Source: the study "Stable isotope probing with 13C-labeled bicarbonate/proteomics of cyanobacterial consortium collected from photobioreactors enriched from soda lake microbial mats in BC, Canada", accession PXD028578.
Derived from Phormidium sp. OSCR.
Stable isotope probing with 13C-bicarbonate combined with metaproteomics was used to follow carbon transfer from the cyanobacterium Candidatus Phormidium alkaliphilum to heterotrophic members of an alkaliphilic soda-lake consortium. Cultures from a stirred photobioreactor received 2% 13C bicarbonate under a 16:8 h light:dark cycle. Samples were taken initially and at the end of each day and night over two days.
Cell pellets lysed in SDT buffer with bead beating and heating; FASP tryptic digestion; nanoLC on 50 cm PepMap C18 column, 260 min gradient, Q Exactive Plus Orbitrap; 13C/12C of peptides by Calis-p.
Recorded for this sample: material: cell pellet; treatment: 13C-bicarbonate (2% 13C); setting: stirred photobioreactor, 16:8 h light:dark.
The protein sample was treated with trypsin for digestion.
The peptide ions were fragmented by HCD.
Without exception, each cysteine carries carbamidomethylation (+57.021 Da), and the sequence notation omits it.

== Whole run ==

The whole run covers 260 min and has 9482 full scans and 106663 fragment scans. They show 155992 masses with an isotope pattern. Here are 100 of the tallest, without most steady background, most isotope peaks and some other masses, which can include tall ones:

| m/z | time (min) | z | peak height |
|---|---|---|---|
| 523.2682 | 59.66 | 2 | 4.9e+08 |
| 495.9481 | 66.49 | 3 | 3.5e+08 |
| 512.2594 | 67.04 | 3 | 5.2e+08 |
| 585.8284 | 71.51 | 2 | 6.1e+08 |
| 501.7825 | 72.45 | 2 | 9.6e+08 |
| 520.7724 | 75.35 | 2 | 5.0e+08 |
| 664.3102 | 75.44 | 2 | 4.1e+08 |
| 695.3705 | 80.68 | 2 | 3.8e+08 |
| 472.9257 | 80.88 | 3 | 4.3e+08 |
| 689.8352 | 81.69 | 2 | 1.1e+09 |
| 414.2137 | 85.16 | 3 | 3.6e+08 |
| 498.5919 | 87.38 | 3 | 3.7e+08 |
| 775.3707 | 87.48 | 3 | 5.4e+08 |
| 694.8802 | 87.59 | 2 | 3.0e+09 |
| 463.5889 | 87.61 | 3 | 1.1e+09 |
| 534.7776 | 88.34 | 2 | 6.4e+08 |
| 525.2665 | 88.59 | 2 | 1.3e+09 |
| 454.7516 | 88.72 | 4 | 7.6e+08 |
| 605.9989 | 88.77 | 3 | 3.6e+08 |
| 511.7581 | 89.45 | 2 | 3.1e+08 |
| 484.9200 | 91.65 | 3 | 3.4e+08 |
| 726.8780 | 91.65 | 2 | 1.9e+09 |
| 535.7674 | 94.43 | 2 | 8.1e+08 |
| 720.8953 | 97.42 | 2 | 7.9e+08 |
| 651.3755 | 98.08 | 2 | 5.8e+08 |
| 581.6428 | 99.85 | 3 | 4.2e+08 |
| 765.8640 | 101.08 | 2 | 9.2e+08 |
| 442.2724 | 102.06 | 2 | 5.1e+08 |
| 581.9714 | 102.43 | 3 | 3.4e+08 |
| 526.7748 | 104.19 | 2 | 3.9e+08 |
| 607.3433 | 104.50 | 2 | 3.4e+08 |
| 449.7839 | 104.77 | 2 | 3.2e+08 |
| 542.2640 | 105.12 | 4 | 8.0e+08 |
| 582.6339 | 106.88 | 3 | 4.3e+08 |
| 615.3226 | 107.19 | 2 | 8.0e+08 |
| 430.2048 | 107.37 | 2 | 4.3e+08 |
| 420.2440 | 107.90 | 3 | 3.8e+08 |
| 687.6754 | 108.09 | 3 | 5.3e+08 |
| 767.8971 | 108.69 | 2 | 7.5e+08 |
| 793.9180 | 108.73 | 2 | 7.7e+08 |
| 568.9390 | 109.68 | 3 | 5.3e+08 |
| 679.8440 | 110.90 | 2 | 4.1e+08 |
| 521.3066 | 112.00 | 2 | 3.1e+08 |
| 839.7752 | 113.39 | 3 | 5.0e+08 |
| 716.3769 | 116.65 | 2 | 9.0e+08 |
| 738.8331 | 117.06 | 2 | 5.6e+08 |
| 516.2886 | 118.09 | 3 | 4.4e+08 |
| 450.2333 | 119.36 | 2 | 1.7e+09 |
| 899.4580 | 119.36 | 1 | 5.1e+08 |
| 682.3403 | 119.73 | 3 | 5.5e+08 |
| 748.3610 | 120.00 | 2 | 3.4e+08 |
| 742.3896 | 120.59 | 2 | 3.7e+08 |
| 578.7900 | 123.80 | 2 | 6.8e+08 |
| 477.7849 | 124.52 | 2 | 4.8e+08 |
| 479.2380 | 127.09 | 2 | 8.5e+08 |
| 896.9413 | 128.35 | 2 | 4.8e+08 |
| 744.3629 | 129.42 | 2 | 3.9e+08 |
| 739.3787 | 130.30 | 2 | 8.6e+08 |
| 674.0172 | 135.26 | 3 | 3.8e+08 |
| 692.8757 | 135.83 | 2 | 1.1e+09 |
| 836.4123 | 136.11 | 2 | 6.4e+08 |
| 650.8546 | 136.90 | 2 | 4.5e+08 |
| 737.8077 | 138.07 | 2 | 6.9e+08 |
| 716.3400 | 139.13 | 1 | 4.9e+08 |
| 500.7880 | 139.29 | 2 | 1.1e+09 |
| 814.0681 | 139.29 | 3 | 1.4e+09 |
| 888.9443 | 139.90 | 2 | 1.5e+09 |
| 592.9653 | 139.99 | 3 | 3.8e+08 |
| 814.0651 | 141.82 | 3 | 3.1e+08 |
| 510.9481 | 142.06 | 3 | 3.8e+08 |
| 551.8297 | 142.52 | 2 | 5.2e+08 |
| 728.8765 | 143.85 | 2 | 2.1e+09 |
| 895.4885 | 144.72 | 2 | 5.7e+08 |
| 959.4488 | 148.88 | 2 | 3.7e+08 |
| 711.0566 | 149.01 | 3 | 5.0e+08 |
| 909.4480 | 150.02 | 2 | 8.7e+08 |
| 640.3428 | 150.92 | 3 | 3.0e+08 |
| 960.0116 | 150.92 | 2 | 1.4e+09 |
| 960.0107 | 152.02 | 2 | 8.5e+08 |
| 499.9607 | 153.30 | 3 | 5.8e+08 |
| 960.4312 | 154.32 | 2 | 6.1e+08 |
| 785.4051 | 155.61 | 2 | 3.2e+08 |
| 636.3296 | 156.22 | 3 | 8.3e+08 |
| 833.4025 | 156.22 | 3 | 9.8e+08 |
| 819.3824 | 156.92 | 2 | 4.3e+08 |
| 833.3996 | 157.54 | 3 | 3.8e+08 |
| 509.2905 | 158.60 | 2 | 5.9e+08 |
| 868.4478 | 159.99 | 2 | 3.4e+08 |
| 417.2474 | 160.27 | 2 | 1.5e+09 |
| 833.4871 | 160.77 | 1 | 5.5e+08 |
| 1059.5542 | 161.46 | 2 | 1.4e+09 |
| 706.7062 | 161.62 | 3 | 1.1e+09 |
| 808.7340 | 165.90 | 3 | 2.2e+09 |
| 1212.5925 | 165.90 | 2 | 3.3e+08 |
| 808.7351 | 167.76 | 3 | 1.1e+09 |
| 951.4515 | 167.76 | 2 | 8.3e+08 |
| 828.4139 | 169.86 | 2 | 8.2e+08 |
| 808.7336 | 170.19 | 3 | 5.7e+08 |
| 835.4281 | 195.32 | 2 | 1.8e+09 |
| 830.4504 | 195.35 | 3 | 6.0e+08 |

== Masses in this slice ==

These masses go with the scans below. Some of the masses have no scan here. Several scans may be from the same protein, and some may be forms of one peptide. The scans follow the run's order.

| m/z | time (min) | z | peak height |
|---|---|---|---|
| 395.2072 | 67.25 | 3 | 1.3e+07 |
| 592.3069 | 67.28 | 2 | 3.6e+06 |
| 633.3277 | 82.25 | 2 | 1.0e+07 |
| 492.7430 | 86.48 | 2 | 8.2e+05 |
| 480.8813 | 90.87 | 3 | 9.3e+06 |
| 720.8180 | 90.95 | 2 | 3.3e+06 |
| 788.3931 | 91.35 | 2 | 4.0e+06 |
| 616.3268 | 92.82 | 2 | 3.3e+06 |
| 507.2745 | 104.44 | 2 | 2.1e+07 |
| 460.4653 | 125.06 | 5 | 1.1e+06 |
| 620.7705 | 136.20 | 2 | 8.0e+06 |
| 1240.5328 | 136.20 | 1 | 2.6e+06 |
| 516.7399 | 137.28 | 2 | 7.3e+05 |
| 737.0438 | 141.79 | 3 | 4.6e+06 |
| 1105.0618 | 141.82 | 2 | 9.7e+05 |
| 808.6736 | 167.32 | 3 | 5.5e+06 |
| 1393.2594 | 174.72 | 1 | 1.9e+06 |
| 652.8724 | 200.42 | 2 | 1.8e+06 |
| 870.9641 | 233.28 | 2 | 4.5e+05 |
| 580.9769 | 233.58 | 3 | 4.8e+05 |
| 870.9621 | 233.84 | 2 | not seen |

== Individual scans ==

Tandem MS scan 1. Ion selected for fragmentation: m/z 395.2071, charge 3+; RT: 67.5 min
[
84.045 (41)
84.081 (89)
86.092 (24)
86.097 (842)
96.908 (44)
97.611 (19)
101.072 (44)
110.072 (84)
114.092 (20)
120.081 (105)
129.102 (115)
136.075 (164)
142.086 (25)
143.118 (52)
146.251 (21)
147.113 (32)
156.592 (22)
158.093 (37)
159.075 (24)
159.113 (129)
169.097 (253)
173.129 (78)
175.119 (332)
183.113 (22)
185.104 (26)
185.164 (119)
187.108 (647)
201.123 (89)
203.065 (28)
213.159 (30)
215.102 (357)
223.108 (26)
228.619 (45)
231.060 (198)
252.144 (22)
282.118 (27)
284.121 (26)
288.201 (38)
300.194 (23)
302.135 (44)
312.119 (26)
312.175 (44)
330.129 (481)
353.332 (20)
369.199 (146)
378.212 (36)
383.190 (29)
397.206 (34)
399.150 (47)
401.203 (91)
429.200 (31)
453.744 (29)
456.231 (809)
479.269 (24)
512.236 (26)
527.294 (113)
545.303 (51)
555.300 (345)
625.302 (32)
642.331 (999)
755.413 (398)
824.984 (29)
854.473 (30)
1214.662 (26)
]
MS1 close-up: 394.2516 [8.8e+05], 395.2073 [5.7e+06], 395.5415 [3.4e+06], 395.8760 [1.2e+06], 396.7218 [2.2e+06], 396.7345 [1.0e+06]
Likeliest peptide: VDDVISVSGHR
How sure: high
Could also be: none in contention
Fragment matches: y6 = 642.331; immonium L/I = 86.097; y4 = 456.231; a2 = 187.108; b3 = 330.129; y7 = 755.413; b2 = 215.102; y5 = 555.300; y1 = 175.119; internal DD = 231.060; y3 = 369.199; internal VI-CO = 185.164; a4 = 401.203; internal IS = 201.123; immonium H = 110.072; internal IS-CO = 173.129; y4++ = 228.619; a3 = 302.135; y2 = 312.175; y1-NH3 = 158.093; y7++ = 378.212; y6-NH3 = 625.302; b4 = 429.200; internal VI = 213.159; internal DD-CO = 203.065; internal SGH = 282.118; b3-H2O = 312.119; y3++ = 185.104; internal VIS = 300.194; internal IS-H2O = 183.113; y2++ = 156.592

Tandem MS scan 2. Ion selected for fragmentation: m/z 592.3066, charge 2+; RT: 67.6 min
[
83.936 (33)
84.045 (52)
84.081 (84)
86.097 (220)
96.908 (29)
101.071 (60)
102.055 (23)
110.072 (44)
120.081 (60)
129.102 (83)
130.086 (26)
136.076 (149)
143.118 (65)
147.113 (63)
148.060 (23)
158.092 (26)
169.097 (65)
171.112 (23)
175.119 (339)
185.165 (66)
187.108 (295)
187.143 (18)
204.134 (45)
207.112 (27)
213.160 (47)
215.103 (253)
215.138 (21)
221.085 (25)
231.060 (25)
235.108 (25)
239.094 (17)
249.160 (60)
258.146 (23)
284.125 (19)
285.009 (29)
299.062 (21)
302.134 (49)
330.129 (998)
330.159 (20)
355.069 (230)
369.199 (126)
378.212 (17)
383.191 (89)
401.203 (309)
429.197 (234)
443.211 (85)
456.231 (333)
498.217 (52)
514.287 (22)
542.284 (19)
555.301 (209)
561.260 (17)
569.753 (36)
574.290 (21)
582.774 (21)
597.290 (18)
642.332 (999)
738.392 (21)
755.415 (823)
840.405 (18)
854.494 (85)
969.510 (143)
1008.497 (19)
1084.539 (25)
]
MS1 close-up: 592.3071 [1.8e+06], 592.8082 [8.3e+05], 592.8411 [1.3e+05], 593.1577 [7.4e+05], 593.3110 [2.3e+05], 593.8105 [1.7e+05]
Same neutral mass as scan 1, in a different charge state and at about the same time. The peaks in common include that scan's b4, y1, y3, y4, y5, y6, y7 and y7++.
Likeliest peptide: VDDVISVSGHR
How sure: high
Could also be: none in contention
Fragment matches: y6 = 642.332; b3 = 330.129; y7 = 755.415; y1 = 175.119; y4 = 456.231; a4 = 401.203; a2 = 187.108; b2 = 215.103; b4 = 429.197; immonium L/I = 86.097; y5 = 555.301; y9 = 969.510; y3 = 369.199; internal DDVI = 443.211; internal VI-CO = 185.165; a3 = 302.134; internal VI = 213.160; immonium H = 110.072; y1-NH3 = 158.092; internal DD = 231.060; y10 = 1084.539; a5 = 514.287; y7-NH3 = 738.392; b5 = 542.284; y7++ = 378.212

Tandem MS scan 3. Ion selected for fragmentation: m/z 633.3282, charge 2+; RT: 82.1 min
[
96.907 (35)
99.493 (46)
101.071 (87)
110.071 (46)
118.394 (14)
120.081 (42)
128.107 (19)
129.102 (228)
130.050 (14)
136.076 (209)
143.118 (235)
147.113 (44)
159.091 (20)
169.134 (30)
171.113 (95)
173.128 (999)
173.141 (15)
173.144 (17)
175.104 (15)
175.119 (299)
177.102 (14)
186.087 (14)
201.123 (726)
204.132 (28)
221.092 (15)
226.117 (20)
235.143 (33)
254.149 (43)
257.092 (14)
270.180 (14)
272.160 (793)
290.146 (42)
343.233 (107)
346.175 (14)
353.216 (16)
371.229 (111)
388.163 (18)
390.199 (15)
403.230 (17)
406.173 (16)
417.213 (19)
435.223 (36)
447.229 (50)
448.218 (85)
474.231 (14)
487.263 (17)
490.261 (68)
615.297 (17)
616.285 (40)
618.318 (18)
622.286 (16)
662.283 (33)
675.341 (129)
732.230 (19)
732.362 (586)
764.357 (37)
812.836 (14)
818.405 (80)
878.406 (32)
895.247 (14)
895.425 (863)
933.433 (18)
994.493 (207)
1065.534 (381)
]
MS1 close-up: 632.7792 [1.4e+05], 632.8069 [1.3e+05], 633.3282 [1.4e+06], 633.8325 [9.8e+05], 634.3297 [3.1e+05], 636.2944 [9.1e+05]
Likeliest peptide: TVAVYGGQSIDR
How sure: high
Could also be: none in contention
Fragment matches: a2 = 173.128; y8 = 895.425; b3 = 272.160; b2 = 201.123; y7 = 732.362; y10 = 1065.534; y1 = 175.119; internal VA-CO = 143.118; immonium Y = 136.076; y9 = 994.493; y6 = 675.341; b4 = 371.229; a4 = 343.233; internal VA = 171.113; immonium Q = 101.071; y8++ = 448.218; y4 = 490.261; b3-H2O = 254.149; y2 = 290.146; y8-NH3 = 878.406; y5 = 618.318; y3 = 403.230; internal YGGQ = 406.173; b4-H2O = 353.216; internal YG = 221.092; internal GQ = 186.087; internal VAV = 270.180

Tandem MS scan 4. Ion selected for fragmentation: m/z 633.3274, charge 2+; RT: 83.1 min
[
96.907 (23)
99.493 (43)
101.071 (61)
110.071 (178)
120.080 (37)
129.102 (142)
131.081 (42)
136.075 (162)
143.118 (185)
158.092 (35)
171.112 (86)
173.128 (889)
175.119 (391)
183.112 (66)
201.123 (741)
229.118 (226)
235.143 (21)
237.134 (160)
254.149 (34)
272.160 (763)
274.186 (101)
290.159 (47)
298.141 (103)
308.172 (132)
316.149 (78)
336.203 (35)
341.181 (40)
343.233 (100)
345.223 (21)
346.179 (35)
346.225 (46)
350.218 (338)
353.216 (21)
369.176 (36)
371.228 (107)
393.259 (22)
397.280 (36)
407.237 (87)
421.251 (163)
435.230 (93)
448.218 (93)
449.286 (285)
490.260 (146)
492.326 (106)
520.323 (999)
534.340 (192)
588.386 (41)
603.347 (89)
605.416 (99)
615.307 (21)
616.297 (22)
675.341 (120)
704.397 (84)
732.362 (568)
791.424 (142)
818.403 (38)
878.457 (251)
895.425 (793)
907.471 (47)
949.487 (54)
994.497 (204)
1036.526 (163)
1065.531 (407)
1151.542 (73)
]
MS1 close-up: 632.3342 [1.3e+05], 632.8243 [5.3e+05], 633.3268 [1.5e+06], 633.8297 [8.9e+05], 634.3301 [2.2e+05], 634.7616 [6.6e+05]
The same precursor as scan 3. The peaks in common include scan 3's y1, y4, y6, y7, y8, y8++, y9 and y10.
Likeliest peptide: TVAVYGGQSIDR
How sure: high
Could also be: none in contention
Fragment matches: a2 = 173.128; y8 = 895.425; b3 = 272.160; b2 = 201.123; y7 = 732.362; y10 = 1065.531; y1 = 175.119; internal ID = 229.118; y9 = 994.497; internal VA-CO = 143.118; immonium Y = 136.075; y4 = 490.260; y6 = 675.341; b4 = 371.228; internal SID-H2O = 298.141; a4 = 343.233; y8++ = 448.218; internal VA = 171.112; internal SID = 316.149; b2-H2O = 183.112; immonium Q = 101.071; y1-NH3 = 158.092; b3-H2O = 254.149; b4-H2O = 353.216

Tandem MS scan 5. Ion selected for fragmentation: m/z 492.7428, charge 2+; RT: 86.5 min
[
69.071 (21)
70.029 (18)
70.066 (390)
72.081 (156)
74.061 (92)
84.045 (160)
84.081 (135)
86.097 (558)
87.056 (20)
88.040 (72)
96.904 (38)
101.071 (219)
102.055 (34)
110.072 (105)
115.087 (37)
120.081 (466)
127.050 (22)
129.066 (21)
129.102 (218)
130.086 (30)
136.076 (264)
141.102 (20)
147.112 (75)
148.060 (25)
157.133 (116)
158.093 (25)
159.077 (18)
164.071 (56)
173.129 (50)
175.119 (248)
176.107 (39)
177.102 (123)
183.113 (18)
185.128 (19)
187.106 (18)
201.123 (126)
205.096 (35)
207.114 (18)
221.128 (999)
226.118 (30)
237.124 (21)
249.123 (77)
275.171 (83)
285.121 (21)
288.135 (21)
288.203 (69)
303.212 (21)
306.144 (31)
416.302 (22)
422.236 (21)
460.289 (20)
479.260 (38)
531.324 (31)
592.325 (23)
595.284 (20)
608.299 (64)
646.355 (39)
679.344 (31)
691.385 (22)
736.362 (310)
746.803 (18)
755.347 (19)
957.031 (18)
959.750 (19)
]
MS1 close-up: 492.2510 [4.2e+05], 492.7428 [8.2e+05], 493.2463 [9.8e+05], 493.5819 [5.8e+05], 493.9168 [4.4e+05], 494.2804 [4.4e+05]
Likeliest peptide: TFGAEGFGAK
How sure: high
Could also be: none in contention
Fragment matches: a2 = 221.128; immonium F = 120.081; y8 = 736.362; y1-H2O = 129.102; immonium E-H2O = 84.045; immonium K-NH3 = 84.081; y2-NH3 = 201.123; a1 = 74.061; y3 = 275.171; b2 = 249.123; y1 = 147.112; y6 = 608.299; y5 = 479.260; immonium E = 102.055; y7 = 679.344; b3 = 306.144; y1-NH3 = 130.086; y4 = 422.236; b3-H2O = 288.135

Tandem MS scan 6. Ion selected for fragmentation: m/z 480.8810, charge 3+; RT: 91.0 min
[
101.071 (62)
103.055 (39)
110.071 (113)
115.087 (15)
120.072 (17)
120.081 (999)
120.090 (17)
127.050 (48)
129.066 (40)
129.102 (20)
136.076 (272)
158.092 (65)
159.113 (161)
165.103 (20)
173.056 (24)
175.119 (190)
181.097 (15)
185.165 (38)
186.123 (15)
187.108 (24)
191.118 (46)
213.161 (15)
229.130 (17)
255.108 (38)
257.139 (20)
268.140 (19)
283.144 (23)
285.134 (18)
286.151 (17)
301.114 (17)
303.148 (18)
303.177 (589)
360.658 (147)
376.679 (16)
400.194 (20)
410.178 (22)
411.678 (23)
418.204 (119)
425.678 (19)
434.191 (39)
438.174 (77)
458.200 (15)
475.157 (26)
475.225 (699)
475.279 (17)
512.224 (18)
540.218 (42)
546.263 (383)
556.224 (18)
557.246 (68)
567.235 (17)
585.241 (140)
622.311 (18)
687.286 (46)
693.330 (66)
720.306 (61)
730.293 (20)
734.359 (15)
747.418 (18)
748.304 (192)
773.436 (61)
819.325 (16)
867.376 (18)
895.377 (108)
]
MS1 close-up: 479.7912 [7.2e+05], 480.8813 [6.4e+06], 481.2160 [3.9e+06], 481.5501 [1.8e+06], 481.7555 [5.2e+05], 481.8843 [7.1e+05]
Likeliest peptide: DGQHFYFAGDGAR
How sure: high
Could also be: none in contention
Fragment matches: immonium F = 120.081; y5 = 475.225; y3 = 303.177; y6 = 546.263; immonium Y = 136.076; b6 = 748.304; y1 = 175.119; b5 = 585.241; y4 = 418.204; immonium H = 110.071; b7 = 895.377; b4 = 438.174; a5 = 557.246; y7 = 693.330; y1-NH3 = 158.092; immonium Q = 101.071; a6 = 720.306; internal AG = 129.066; b2 = 173.056; a4 = 410.178; b6-H2O = 730.293; internal HF-CO = 257.139; y4-H2O = 400.194; internal HF = 285.134; b9++ = 512.224; a7 = 867.376; y3-NH3 = 286.151; b5-H2O = 567.235; y2-NH3 = 229.130; b3 = 301.114; y5-NH3 = 458.200

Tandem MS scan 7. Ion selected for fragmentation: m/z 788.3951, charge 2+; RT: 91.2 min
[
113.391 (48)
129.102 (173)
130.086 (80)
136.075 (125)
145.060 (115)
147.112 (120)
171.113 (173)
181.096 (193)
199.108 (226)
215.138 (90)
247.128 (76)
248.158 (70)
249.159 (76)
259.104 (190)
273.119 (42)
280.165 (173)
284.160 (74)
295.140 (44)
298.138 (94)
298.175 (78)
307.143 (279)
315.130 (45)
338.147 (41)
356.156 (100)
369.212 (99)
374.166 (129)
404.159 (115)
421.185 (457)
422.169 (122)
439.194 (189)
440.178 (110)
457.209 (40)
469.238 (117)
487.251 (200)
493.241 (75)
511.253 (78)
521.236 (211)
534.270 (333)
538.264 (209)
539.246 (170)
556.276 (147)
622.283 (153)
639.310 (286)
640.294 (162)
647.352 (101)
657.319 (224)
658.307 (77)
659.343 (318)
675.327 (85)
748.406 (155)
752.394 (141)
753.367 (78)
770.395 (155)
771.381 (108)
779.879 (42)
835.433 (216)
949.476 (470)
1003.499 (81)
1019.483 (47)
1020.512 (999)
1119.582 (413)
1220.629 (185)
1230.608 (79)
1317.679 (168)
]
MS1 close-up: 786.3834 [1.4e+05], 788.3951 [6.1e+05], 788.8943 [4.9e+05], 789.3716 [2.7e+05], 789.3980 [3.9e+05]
Likeliest peptide: SGNPTVANSTLLNCK
How sure: high
Could also be: none in contention
Fragment matches: y9 = 1020.512; y8 = 949.476; y3 = 421.185; y10 = 1119.582; y4 = 534.270; y12++ = 659.343; y2 = 307.143; internal PT = 199.108; y7 = 835.433; b6-H2O = 538.264; internal PT-H2O = 181.096; b3 = 259.104; b5-H2O = 439.194; y11 = 1220.629; internal PTV-H2O = 280.165; internal VA = 171.113; y1-H2O = 129.102; b6-NH3 = 539.246; y12 = 1317.679; y6 = 748.406; b6 = 556.276; internal ANST = 374.166; y1 = 147.112; b2 = 145.060; y3-NH3 = 404.159; b5-NH3 = 440.178; y5 = 647.352; b4 = 356.156; internal PTVA = 369.212; internal TL = 215.138; y1-NH3 = 130.086; internal PTV = 298.175; internal ANS = 273.119; precursor-NH3++ = 779.879; b4-H2O = 338.147

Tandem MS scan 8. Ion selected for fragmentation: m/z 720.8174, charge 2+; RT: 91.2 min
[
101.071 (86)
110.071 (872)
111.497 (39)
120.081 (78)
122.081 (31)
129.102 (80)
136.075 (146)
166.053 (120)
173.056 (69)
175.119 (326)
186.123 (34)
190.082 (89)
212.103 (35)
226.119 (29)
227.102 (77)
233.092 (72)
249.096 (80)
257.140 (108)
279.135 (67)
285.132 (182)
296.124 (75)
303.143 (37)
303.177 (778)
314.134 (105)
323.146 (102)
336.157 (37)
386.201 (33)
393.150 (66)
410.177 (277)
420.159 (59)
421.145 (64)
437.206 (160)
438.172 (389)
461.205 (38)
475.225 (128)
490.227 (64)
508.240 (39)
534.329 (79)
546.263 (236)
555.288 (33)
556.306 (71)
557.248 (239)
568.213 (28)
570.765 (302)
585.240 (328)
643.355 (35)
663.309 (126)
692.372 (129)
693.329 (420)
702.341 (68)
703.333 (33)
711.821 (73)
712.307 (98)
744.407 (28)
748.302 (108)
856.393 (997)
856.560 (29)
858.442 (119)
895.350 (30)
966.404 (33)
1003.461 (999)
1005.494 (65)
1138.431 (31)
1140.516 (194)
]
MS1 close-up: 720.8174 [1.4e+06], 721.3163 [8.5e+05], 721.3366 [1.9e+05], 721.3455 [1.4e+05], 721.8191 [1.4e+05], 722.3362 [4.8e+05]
Same neutral mass as scan 6, at another charge and at about the same time. The peaks in common include scan 6's b4, b5, b6, y1, y3, y5, y6 and y7.
Likeliest peptide: DGQHFYFAGDGAR
How sure: high
Could also be: none in contention
Fragment matches: y9 = 1003.461; y8 = 856.393; immonium H = 110.071; y3 = 303.177; y7 = 693.329; b4 = 438.172; b5 = 585.240; y1 = 175.119; y10++ = 570.765; a4 = 410.177; a5 = 557.248; y6 = 546.263; y10 = 1140.516; internal HF = 285.132; immonium Y = 136.075; y5 = 475.225; y12++ = 663.309; internal HF-CO = 257.140; b6 = 748.302; internal GQH = 323.146; precursor-NH3++ = 712.307; immonium Q = 101.071; immonium F = 120.081; b2 = 173.056; b4-NH3 = 421.145; b4-H2O = 420.159; b8 = 966.404; b5-NH3 = 568.213

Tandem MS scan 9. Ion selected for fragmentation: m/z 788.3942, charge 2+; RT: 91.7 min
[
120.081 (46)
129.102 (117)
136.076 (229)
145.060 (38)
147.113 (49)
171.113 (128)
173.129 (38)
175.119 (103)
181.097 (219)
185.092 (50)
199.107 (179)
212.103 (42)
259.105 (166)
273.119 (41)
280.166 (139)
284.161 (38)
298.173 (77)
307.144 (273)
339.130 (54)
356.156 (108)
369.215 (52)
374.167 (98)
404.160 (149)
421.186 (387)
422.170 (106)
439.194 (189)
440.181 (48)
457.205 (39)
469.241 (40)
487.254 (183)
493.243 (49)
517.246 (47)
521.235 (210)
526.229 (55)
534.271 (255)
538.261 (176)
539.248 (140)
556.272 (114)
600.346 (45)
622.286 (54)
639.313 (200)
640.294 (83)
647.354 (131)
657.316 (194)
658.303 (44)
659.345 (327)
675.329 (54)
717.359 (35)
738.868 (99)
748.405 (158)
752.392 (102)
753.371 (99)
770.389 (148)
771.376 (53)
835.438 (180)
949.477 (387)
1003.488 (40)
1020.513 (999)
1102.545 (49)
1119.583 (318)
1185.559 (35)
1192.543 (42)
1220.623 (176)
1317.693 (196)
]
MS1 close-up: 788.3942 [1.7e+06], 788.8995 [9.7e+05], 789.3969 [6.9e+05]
Same precursor as scan 7. Shared peaks include that scan's y6, y7, y8, y9, y10, y11, y12 and y12++.
Likeliest peptide: SGNPTVANSTLLNCK
How sure: high
Could also be: none in contention
Fragment matches: y9 = 1020.513; y8 = 949.477; y3 = 421.186; y12++ = 659.345; y10 = 1119.583; y2 = 307.144; y4 = 534.271; internal PT-H2O = 181.097; y12 = 1317.693; b5-H2O = 439.194; y7 = 835.438; internal PT = 199.107; b6-H2O = 538.261; y11 = 1220.623; b3 = 259.105; y6 = 748.405; y3-NH3 = 404.160; b6-NH3 = 539.248; internal PTV-H2O = 280.166; y5 = 647.354; internal VA = 171.113; y1-H2O = 129.102; b6 = 556.272; b4 = 356.156; internal ANST = 374.167; internal PTV = 298.173; b4-NH3 = 339.130; internal PTVA = 369.215; y10-NH3 = 1102.545; y1 = 147.113; b5-NH3 = 440.181; y4-NH3 = 517.246; internal NP = 212.103; internal ANS = 273.119; y9-NH3 = 1003.488; b5 = 457.205; b2 = 145.060

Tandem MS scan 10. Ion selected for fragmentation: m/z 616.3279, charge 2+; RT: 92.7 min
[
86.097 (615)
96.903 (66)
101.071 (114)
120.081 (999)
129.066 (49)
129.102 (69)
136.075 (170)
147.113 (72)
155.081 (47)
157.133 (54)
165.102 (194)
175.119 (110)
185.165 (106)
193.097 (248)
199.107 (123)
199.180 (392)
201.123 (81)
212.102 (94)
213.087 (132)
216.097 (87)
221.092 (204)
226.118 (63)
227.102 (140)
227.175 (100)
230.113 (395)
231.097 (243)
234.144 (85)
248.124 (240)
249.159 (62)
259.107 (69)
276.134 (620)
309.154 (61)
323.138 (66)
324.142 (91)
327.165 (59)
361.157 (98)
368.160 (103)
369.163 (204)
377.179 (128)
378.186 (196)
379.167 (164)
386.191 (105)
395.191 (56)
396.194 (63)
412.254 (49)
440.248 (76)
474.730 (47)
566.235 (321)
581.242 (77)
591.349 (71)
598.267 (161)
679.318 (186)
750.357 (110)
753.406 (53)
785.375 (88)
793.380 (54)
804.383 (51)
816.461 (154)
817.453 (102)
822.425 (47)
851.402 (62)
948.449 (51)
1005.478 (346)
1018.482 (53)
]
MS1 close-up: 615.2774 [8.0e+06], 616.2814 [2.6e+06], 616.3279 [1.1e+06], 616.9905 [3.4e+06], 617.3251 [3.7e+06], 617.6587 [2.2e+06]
Likeliest peptide: IIGPTAIGSSCR
How sure: high
Could also be: none in contention
Fragment matches: immonium L/I = 86.097; a2 = 199.180; y10 = 1005.478; y5 = 566.235; y6 = 679.318; y1 = 175.119; y7 = 750.357; b2 = 227.175; internal PTAIG = 440.248; y8 = 851.402; internal GPTA = 327.165; y9 = 948.449; y9++ = 474.730

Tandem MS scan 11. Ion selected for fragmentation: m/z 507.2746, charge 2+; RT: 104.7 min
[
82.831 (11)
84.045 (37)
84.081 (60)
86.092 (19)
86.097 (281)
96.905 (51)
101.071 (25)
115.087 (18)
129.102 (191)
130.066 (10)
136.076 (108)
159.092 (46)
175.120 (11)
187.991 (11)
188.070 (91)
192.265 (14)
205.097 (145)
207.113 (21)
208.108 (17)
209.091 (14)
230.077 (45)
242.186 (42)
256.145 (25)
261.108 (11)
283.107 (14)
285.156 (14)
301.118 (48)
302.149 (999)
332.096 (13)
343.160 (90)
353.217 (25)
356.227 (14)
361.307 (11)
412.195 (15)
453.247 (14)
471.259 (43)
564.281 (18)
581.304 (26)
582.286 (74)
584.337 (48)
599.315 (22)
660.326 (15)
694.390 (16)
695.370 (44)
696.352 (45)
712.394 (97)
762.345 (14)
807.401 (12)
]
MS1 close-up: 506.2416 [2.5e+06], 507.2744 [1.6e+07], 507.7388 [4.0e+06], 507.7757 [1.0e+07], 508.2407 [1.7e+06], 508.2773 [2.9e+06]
Likeliest peptide: LKNDIQPW
How sure: medium
Could also be: IKNDIQPW [very low]
I/L variants: identical fragment masses.
Fragment matches, taking the likeliest candidate: y2 = 302.149; immonium L/I = 86.097; y1 = 205.097; b6 = 712.394; internal NDI = 343.160; immonium K-NH3 = 84.081; b5 = 584.337; immonium W = 159.092; internal ND = 230.077; b6-NH3 = 695.370; b4 = 471.259; b2 = 242.186; immonium Q-NH3 = 84.045; immonium Q = 101.071; b6-H2O = 694.390; y3-H2O = 412.195; b4-H2O = 453.247; b3 = 356.227

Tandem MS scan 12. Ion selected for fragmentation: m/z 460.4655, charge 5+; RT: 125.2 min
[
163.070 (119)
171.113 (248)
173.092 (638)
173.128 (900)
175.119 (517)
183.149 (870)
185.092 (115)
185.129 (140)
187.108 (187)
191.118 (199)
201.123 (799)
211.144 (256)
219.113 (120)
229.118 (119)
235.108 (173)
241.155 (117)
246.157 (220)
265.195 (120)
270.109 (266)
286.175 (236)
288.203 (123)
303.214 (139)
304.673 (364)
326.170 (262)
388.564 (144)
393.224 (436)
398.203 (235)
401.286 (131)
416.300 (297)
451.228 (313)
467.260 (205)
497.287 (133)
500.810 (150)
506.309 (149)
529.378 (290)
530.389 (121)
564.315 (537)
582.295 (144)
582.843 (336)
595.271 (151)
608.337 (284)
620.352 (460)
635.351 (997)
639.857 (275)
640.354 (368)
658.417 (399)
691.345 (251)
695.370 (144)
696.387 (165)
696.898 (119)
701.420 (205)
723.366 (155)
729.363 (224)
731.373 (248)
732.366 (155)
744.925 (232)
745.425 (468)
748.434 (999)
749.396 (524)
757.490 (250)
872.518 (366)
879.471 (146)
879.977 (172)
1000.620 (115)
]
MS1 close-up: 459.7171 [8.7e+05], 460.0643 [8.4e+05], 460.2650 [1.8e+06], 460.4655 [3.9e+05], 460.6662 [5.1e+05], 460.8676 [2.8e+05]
Likeliest peptide: ISPIKPGDPIDYKDVELLRK isolated at M+2
How sure: high
Could also be: none in contention
Fragment matches: a2 = 173.128; b2 = 201.123; y12++ iso1 = 745.425; y5 = 658.417; y10++ iso1 = 640.354; y7 = 872.518; y3 = 416.300; y4 = 529.378; internal PIKPGD = 608.337; y10++ = 639.857; internal PGD = 270.109; internal DPI = 326.170; y6 = 757.490; internal KPGD = 398.203; y12++ = 744.925; y15++ iso1 = 879.977; y11++ = 696.387; internal PGDPID = 595.271; y8++ = 500.810; y15++ = 879.471; y9+++ = 388.564; y2 = 303.214; y4++ = 265.195; y8 = 1000.620

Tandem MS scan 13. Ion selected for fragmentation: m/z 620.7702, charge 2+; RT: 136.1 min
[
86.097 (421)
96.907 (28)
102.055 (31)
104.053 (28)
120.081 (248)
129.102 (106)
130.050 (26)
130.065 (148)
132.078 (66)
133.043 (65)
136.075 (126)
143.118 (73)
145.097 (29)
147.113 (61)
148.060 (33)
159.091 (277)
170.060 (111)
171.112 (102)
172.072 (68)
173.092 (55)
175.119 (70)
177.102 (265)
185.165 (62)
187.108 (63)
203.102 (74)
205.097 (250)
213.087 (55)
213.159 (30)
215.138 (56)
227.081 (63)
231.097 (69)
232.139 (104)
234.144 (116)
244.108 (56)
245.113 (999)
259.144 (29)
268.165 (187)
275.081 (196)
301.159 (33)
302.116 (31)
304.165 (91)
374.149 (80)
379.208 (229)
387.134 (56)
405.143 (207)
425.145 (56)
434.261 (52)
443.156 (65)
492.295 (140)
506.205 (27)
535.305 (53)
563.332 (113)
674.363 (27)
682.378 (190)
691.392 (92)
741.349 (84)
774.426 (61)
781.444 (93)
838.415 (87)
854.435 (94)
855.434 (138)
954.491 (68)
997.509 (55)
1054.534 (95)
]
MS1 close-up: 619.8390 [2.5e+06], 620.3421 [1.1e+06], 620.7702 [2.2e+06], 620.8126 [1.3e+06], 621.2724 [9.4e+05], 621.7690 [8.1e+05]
Likeliest peptide: GFVSTMVNCPE
How sure: high
Could also be: none in contention
Fragment matches: y2 = 245.113; a2 = 177.102; b2 = 205.097; immonium F = 120.081; y3 = 405.143; b3 = 304.165; internal VNC = 374.149; immonium C(cam) = 133.043; y3-H2O = 387.134; y1 = 148.060; immonium E = 102.055; immonium M = 104.053; y1-H2O = 130.050

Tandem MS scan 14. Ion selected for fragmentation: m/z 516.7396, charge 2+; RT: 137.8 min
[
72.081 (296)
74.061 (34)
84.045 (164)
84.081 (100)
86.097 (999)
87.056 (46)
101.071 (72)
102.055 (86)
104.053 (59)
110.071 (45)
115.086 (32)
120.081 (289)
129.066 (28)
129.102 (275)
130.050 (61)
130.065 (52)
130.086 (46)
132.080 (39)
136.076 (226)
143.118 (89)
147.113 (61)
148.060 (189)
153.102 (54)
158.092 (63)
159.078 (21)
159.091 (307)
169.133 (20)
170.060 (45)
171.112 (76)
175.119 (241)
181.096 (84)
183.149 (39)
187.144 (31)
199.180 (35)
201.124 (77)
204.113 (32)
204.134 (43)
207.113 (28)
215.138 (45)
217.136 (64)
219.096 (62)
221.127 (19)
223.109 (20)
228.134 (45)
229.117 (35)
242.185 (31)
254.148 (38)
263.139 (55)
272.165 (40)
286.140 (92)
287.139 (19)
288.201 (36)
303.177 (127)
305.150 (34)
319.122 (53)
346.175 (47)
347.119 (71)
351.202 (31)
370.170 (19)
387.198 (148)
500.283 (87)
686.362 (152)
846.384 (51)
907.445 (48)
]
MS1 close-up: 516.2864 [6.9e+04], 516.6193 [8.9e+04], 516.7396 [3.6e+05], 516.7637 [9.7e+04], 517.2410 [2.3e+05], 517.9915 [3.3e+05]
Likeliest peptide: WCWIPDR
How sure: high
Could also be: none in contention
Fragment matches: immonium L/I = 86.097; immonium W = 159.091; y1 = 175.119; y5 = 686.362; y3 = 387.198; y4 = 500.283; b2 = 347.119; y1-NH3 = 158.092; a2 = 319.122; y6 = 846.384; y3-NH3 = 370.170

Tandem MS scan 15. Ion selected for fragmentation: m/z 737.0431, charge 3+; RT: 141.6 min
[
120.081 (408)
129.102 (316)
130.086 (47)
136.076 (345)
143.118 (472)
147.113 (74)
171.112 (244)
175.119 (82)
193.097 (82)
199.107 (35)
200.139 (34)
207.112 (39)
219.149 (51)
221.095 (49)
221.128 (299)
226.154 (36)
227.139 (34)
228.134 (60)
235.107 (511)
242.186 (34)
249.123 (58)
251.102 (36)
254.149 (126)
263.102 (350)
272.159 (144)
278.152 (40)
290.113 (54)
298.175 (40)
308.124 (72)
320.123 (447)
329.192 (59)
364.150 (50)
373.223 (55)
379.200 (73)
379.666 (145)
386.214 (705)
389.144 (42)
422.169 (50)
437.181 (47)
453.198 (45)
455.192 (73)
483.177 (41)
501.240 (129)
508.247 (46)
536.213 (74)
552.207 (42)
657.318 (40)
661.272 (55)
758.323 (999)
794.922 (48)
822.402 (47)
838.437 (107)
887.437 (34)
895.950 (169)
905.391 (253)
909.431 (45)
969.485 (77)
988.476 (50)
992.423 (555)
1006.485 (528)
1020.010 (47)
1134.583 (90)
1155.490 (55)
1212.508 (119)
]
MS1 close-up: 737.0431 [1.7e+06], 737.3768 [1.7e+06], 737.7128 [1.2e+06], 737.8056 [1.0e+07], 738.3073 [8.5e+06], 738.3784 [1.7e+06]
Likeliest peptide: GLTFDSGGLNLKPSGSGIETMK
How sure: high
Could also be: none in contention
Fragment matches: y10 = 1006.485; a2 = 143.118; immonium F = 120.081; y1-H2O = 129.102; b2 = 171.112; y18++ = 895.950; b3 = 272.159; b3-H2O = 254.149; y17++ = 838.437; y11 = 1134.583; y19++ = 969.485; y1 = 147.113; y3 = 379.200; internal GGL = 228.134; internal TFD = 364.150; y10-H2O = 988.476; y16++ = 794.922; y1-NH3 = 130.086; y20++ = 1020.010; y8 = 822.402; y4 = 508.247; y9 = 909.431; y2 = 278.152; y18-NH3++ = 887.437
Probably co-isolated: DFGYSFPCDGPGR/2 at m/z 737.81, with y1 = 175.119; b2 = 263.102; b3 = 320.123; y3 = 329.192; y4 = 386.214; y5 = 501.240; y6 = 661.272; y7 = 758.323; y8 = 905.391; y9 = 992.423; y10 = 1155.490; y11 = 1212.508

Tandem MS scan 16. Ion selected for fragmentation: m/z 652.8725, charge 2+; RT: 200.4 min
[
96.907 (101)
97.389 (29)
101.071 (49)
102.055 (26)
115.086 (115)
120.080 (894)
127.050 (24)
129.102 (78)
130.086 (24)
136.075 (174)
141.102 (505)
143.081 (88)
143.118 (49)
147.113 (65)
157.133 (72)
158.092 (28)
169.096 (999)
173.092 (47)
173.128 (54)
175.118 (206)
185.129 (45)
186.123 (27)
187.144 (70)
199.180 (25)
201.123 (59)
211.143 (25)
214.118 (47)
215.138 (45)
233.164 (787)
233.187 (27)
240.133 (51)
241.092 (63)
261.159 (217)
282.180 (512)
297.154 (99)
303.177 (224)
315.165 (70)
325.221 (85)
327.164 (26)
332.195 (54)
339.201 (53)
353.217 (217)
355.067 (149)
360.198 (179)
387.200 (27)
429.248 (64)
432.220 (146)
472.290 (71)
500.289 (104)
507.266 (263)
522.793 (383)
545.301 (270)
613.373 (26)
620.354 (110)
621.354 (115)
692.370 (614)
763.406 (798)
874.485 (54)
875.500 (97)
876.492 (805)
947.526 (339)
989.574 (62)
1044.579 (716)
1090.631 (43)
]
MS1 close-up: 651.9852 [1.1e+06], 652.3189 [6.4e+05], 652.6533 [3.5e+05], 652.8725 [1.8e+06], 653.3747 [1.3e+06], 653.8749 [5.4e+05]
Likeliest peptide: FLPALAFIEGAR
How sure: high
Could also be: none in contention
From: Glycosyl transferase family 2 (Osc7112_1887, K9VEJ2, Phormidium nigroviride)
Fragment matches: internal PA = 169.096; immonium F = 120.080; y8 = 876.492; y7 = 763.406; a2 = 233.164; y10 = 1044.579; y6 = 692.370; internal LPA = 282.180; internal PA-CO = 141.102; y10++ = 522.793; y9 = 947.526; y5 = 545.301; y3 = 303.177; b2 = 261.159; internal PALA = 353.217; y1 = 175.118; y4 = 432.220; internal PALAF = 500.289; internal AL-CO = 157.133; b4 = 429.248; internal LAF = 332.195; internal AL = 185.129; y1-NH3 = 158.092; immonium E = 102.055; b6 = 613.373; internal LP = 211.143

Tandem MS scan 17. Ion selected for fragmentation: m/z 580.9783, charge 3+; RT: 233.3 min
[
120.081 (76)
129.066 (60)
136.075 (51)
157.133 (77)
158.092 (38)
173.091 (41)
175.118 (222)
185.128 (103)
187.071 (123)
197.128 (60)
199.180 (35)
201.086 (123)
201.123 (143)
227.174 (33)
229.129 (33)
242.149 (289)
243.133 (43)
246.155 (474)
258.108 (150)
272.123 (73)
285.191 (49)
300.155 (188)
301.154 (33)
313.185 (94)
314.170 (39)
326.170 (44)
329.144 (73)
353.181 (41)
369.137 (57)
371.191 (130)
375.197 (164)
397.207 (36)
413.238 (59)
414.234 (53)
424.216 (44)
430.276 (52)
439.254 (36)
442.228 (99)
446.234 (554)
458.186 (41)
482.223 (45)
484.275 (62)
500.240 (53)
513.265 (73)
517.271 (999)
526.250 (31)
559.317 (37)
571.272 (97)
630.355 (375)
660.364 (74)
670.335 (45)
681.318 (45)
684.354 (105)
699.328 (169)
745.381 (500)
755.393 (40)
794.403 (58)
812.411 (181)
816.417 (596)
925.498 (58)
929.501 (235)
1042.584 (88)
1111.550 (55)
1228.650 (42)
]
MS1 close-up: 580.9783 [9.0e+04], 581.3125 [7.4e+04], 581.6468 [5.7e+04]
Likeliest peptide: GAIAEAGELLADIAAEAR
How sure: high
Could also be: none in contention
Fragment matches: y5 = 517.271; y8 = 816.417; y4 = 446.234; y7 = 745.381; y2 = 246.155; y6 = 630.355; b3 = 242.149; y9 = 929.501; y1 = 175.118; internal GEL = 300.155; b9 = 812.411; b8 = 699.328; y3 = 375.197; internal EAG = 258.108; internal AGEL = 371.191; internal GE = 187.071; internal AE = 201.086; internal AI = 185.128; b5 = 442.228; b4 = 313.185; y10 = 1042.584; internal AI-CO = 157.133; internal AEAG = 329.144; internal AEA = 272.123; b6 = 513.265; b2 = 129.066; internal GELL = 413.238; b10 = 925.498; b9-H2O = 794.403; b12 = 1111.550; a5 = 414.234; y5-NH3 = 500.240; a4 = 285.191; b8-H2O = 681.318; b5-H2O = 424.216; internal EL = 243.133; y12 = 1228.650; internal AE-CO = 173.091; internal IAE = 314.170; y1-NH3 = 158.092; internal LL-CO = 199.180; y2-NH3 = 229.129; internal LL = 227.174

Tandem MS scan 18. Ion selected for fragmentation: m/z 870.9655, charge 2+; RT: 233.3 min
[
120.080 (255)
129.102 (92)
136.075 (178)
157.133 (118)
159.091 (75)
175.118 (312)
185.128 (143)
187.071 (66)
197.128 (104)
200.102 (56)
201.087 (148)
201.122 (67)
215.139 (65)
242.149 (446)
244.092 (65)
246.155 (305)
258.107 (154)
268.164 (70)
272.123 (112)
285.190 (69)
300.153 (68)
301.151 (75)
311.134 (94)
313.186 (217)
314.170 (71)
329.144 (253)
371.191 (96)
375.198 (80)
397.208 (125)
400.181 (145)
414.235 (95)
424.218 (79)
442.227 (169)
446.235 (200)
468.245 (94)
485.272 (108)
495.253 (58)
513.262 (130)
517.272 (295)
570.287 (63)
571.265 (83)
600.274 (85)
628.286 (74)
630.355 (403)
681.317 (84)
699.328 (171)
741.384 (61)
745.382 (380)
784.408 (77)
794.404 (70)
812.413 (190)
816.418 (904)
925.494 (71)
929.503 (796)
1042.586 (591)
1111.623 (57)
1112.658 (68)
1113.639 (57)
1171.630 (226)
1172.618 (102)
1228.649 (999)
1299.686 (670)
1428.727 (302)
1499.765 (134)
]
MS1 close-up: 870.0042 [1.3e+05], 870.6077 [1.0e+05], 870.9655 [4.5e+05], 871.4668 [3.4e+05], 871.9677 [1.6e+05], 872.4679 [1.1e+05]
Same neutral mass as scan 17, in a different charge state and at about the same time. Shared peaks include scan 17's y4, y5, y6, y7, y8, y9, y10 and y12.
Likeliest peptide: GAIAEAGELLADIAAEAR
How sure: fairly high
Could also be: none in contention
Fragment matches: y12 = 1228.649; y8 = 816.418; y9 = 929.503; y13 = 1299.686; y10 = 1042.586; b3 = 242.149; y6 = 630.355; y7 = 745.382; y1 = 175.118; y2 = 246.155; y14 = 1428.727; y5 = 517.272; internal AEAG = 329.144; y11 = 1171.630; b4 = 313.186; y4 = 446.235; b9 = 812.413; b8 = 699.328; b5 = 442.227; internal EAG = 258.107; internal AE = 201.087; internal AI = 185.128; y15 = 1499.765; b6 = 513.262; internal AI-CO = 157.133; internal AEA = 272.123; a6 = 485.272; internal AGEL = 371.191; a5 = 414.235; b8-H2O = 681.317; y3 = 375.198; b5-H2O = 424.218; internal IAE = 314.170; b10 = 925.494; b9-H2O = 794.404; a4 = 285.190; internal GEL = 300.153; internal GE = 187.071; b7 = 570.287; y15-H2O++ = 741.384; b6-H2O = 495.253

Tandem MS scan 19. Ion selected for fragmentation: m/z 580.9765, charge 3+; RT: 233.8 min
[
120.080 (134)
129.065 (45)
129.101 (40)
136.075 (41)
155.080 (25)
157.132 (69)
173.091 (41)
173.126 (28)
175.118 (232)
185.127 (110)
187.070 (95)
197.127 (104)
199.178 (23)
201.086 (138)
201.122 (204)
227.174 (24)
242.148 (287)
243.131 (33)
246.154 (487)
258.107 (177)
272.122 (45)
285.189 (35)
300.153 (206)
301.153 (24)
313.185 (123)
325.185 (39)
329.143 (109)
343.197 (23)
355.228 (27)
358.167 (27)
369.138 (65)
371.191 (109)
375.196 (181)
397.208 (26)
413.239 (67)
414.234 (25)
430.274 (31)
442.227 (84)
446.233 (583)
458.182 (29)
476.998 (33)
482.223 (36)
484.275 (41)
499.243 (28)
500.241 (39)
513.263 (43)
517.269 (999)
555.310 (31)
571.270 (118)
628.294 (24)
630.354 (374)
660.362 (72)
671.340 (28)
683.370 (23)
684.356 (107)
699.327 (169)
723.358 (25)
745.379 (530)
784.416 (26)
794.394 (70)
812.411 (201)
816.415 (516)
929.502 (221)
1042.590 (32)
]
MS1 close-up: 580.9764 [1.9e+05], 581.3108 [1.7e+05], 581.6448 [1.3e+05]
Same precursor as scan 17. Recurring here: that scan's y3, y4, y5, y6, y7, y8, y9 and y10.
Likeliest peptide: GAIAEAGELLADIAAEAR
How sure: high
Could also be: none in contention
Fragment matches: y5 = 517.269; y4 = 446.233; y7 = 745.379; y8 = 816.415; y2 = 246.154; y6 = 630.354; b3 = 242.148; y1 = 175.118; y9 = 929.502; internal GEL = 300.153; b9 = 812.411; y3 = 375.196; internal EAG = 258.107; b8 = 699.327; internal AE = 201.086; b4 = 313.185; internal AI = 185.127; internal AGEL = 371.191; internal AEAG = 329.143; internal GE = 187.070; b5 = 442.227; b9-H2O = 794.394; internal AI-CO = 157.132; internal GELL = 413.239; internal AEA = 272.122; b2 = 129.065; b6 = 513.263; internal AE-CO = 173.091; y5-NH3 = 500.241; a4 = 285.189; internal EL = 243.131; y10 = 1042.590; y3-NH3 = 358.167; a9 = 784.416; a5 = 414.234; internal LL = 227.174; internal LL-CO = 199.178

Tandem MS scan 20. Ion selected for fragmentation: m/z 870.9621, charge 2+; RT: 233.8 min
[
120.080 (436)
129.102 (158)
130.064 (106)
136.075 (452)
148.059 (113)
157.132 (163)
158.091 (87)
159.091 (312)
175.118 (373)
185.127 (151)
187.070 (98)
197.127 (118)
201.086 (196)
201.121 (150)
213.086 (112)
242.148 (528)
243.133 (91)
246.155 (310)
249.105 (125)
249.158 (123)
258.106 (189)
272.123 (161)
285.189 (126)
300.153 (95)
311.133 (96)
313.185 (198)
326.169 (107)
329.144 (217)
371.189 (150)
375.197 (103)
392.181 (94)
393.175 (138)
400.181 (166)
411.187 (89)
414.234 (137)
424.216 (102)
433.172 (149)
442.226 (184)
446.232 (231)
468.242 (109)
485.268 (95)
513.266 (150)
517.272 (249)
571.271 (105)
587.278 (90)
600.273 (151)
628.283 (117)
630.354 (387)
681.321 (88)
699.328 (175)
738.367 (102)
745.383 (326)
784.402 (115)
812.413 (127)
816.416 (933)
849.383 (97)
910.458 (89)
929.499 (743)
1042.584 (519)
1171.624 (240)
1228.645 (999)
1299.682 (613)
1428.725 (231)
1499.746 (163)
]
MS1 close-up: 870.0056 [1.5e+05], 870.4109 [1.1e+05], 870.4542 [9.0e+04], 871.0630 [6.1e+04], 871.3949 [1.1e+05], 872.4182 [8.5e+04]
The same neutral mass as scan 19, in a different charge state and at about the same time. Shared peaks include scan 19's y3, y4, y5, y6, y7, y8, y9 and y10.
Likeliest peptide: GAIAEAGELLADIAAEAR
How sure: high
Could also be: none in contention
Fragment matches: y12 = 1228.645; y8 = 816.416; y9 = 929.499; y13 = 1299.682; b3 = 242.148; y10 = 1042.584; y6 = 630.354; y1 = 175.118; y7 = 745.383; y2 = 246.155; y5 = 517.272; y11 = 1171.624; y14 = 1428.725; y4 = 446.232; internal AEAG = 329.144; b4 = 313.185; internal AE = 201.086; internal EAG = 258.106; b5 = 442.226; b8 = 699.328; internal AI-CO = 157.132; internal AEA = 272.123; internal AI = 185.127; b6 = 513.266; internal AGEL = 371.189; a5 = 414.234; b9 = 812.413; a4 = 285.189; y3 = 375.197; b5-H2O = 424.216; internal GE = 187.070; a6 = 485.268; internal GEL = 300.153; internal EL = 243.133; b8-H2O = 681.321; y1-NH3 = 158.091

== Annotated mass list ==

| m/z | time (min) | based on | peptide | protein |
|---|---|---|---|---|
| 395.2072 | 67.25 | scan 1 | VDDVISVSGHR | - |
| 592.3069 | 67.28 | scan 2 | VDDVISVSGHR | - |
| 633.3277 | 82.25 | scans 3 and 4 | TVAVYGGQSIDR | - |
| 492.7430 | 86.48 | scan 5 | TFGAEGFGAK | - |
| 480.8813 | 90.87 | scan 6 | DGQHFYFAGDGAR | - |
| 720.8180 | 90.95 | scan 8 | DGQHFYFAGDGAR | - |
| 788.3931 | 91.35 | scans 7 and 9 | SGNPTVANSTLLNCK | - |
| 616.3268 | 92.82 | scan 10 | IIGPTAIGSSCR | - |
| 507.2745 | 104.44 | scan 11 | LKNDIQPW (I or L uncertain) | - |
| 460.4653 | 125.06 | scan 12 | ISPIKPGDPIDYKDVELLRK isolated at M+2 | - |
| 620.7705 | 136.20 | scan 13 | GFVSTMVNCPE | - |
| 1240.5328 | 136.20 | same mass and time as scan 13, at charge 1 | GFVSTMVNCPE | - |
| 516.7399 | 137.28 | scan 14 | WCWIPDR | - |
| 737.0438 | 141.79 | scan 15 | GLTFDSGGLNLKPSGSGIETMK | - |
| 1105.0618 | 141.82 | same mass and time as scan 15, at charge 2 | GLTFDSGGLNLKPSGSGIETMK | - |
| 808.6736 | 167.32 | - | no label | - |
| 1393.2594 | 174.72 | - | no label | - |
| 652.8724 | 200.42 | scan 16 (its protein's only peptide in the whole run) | FLPALAFIEGAR | Glycosyl transferase family 2 (K9VEJ2) (rests on one peptide) |
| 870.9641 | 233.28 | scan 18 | GAIAEAGELLADIAAEAR | - |
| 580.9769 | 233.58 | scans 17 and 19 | GAIAEAGELLADIAAEAR | - |
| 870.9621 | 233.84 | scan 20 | GAIAEAGELLADIAAEAR | - |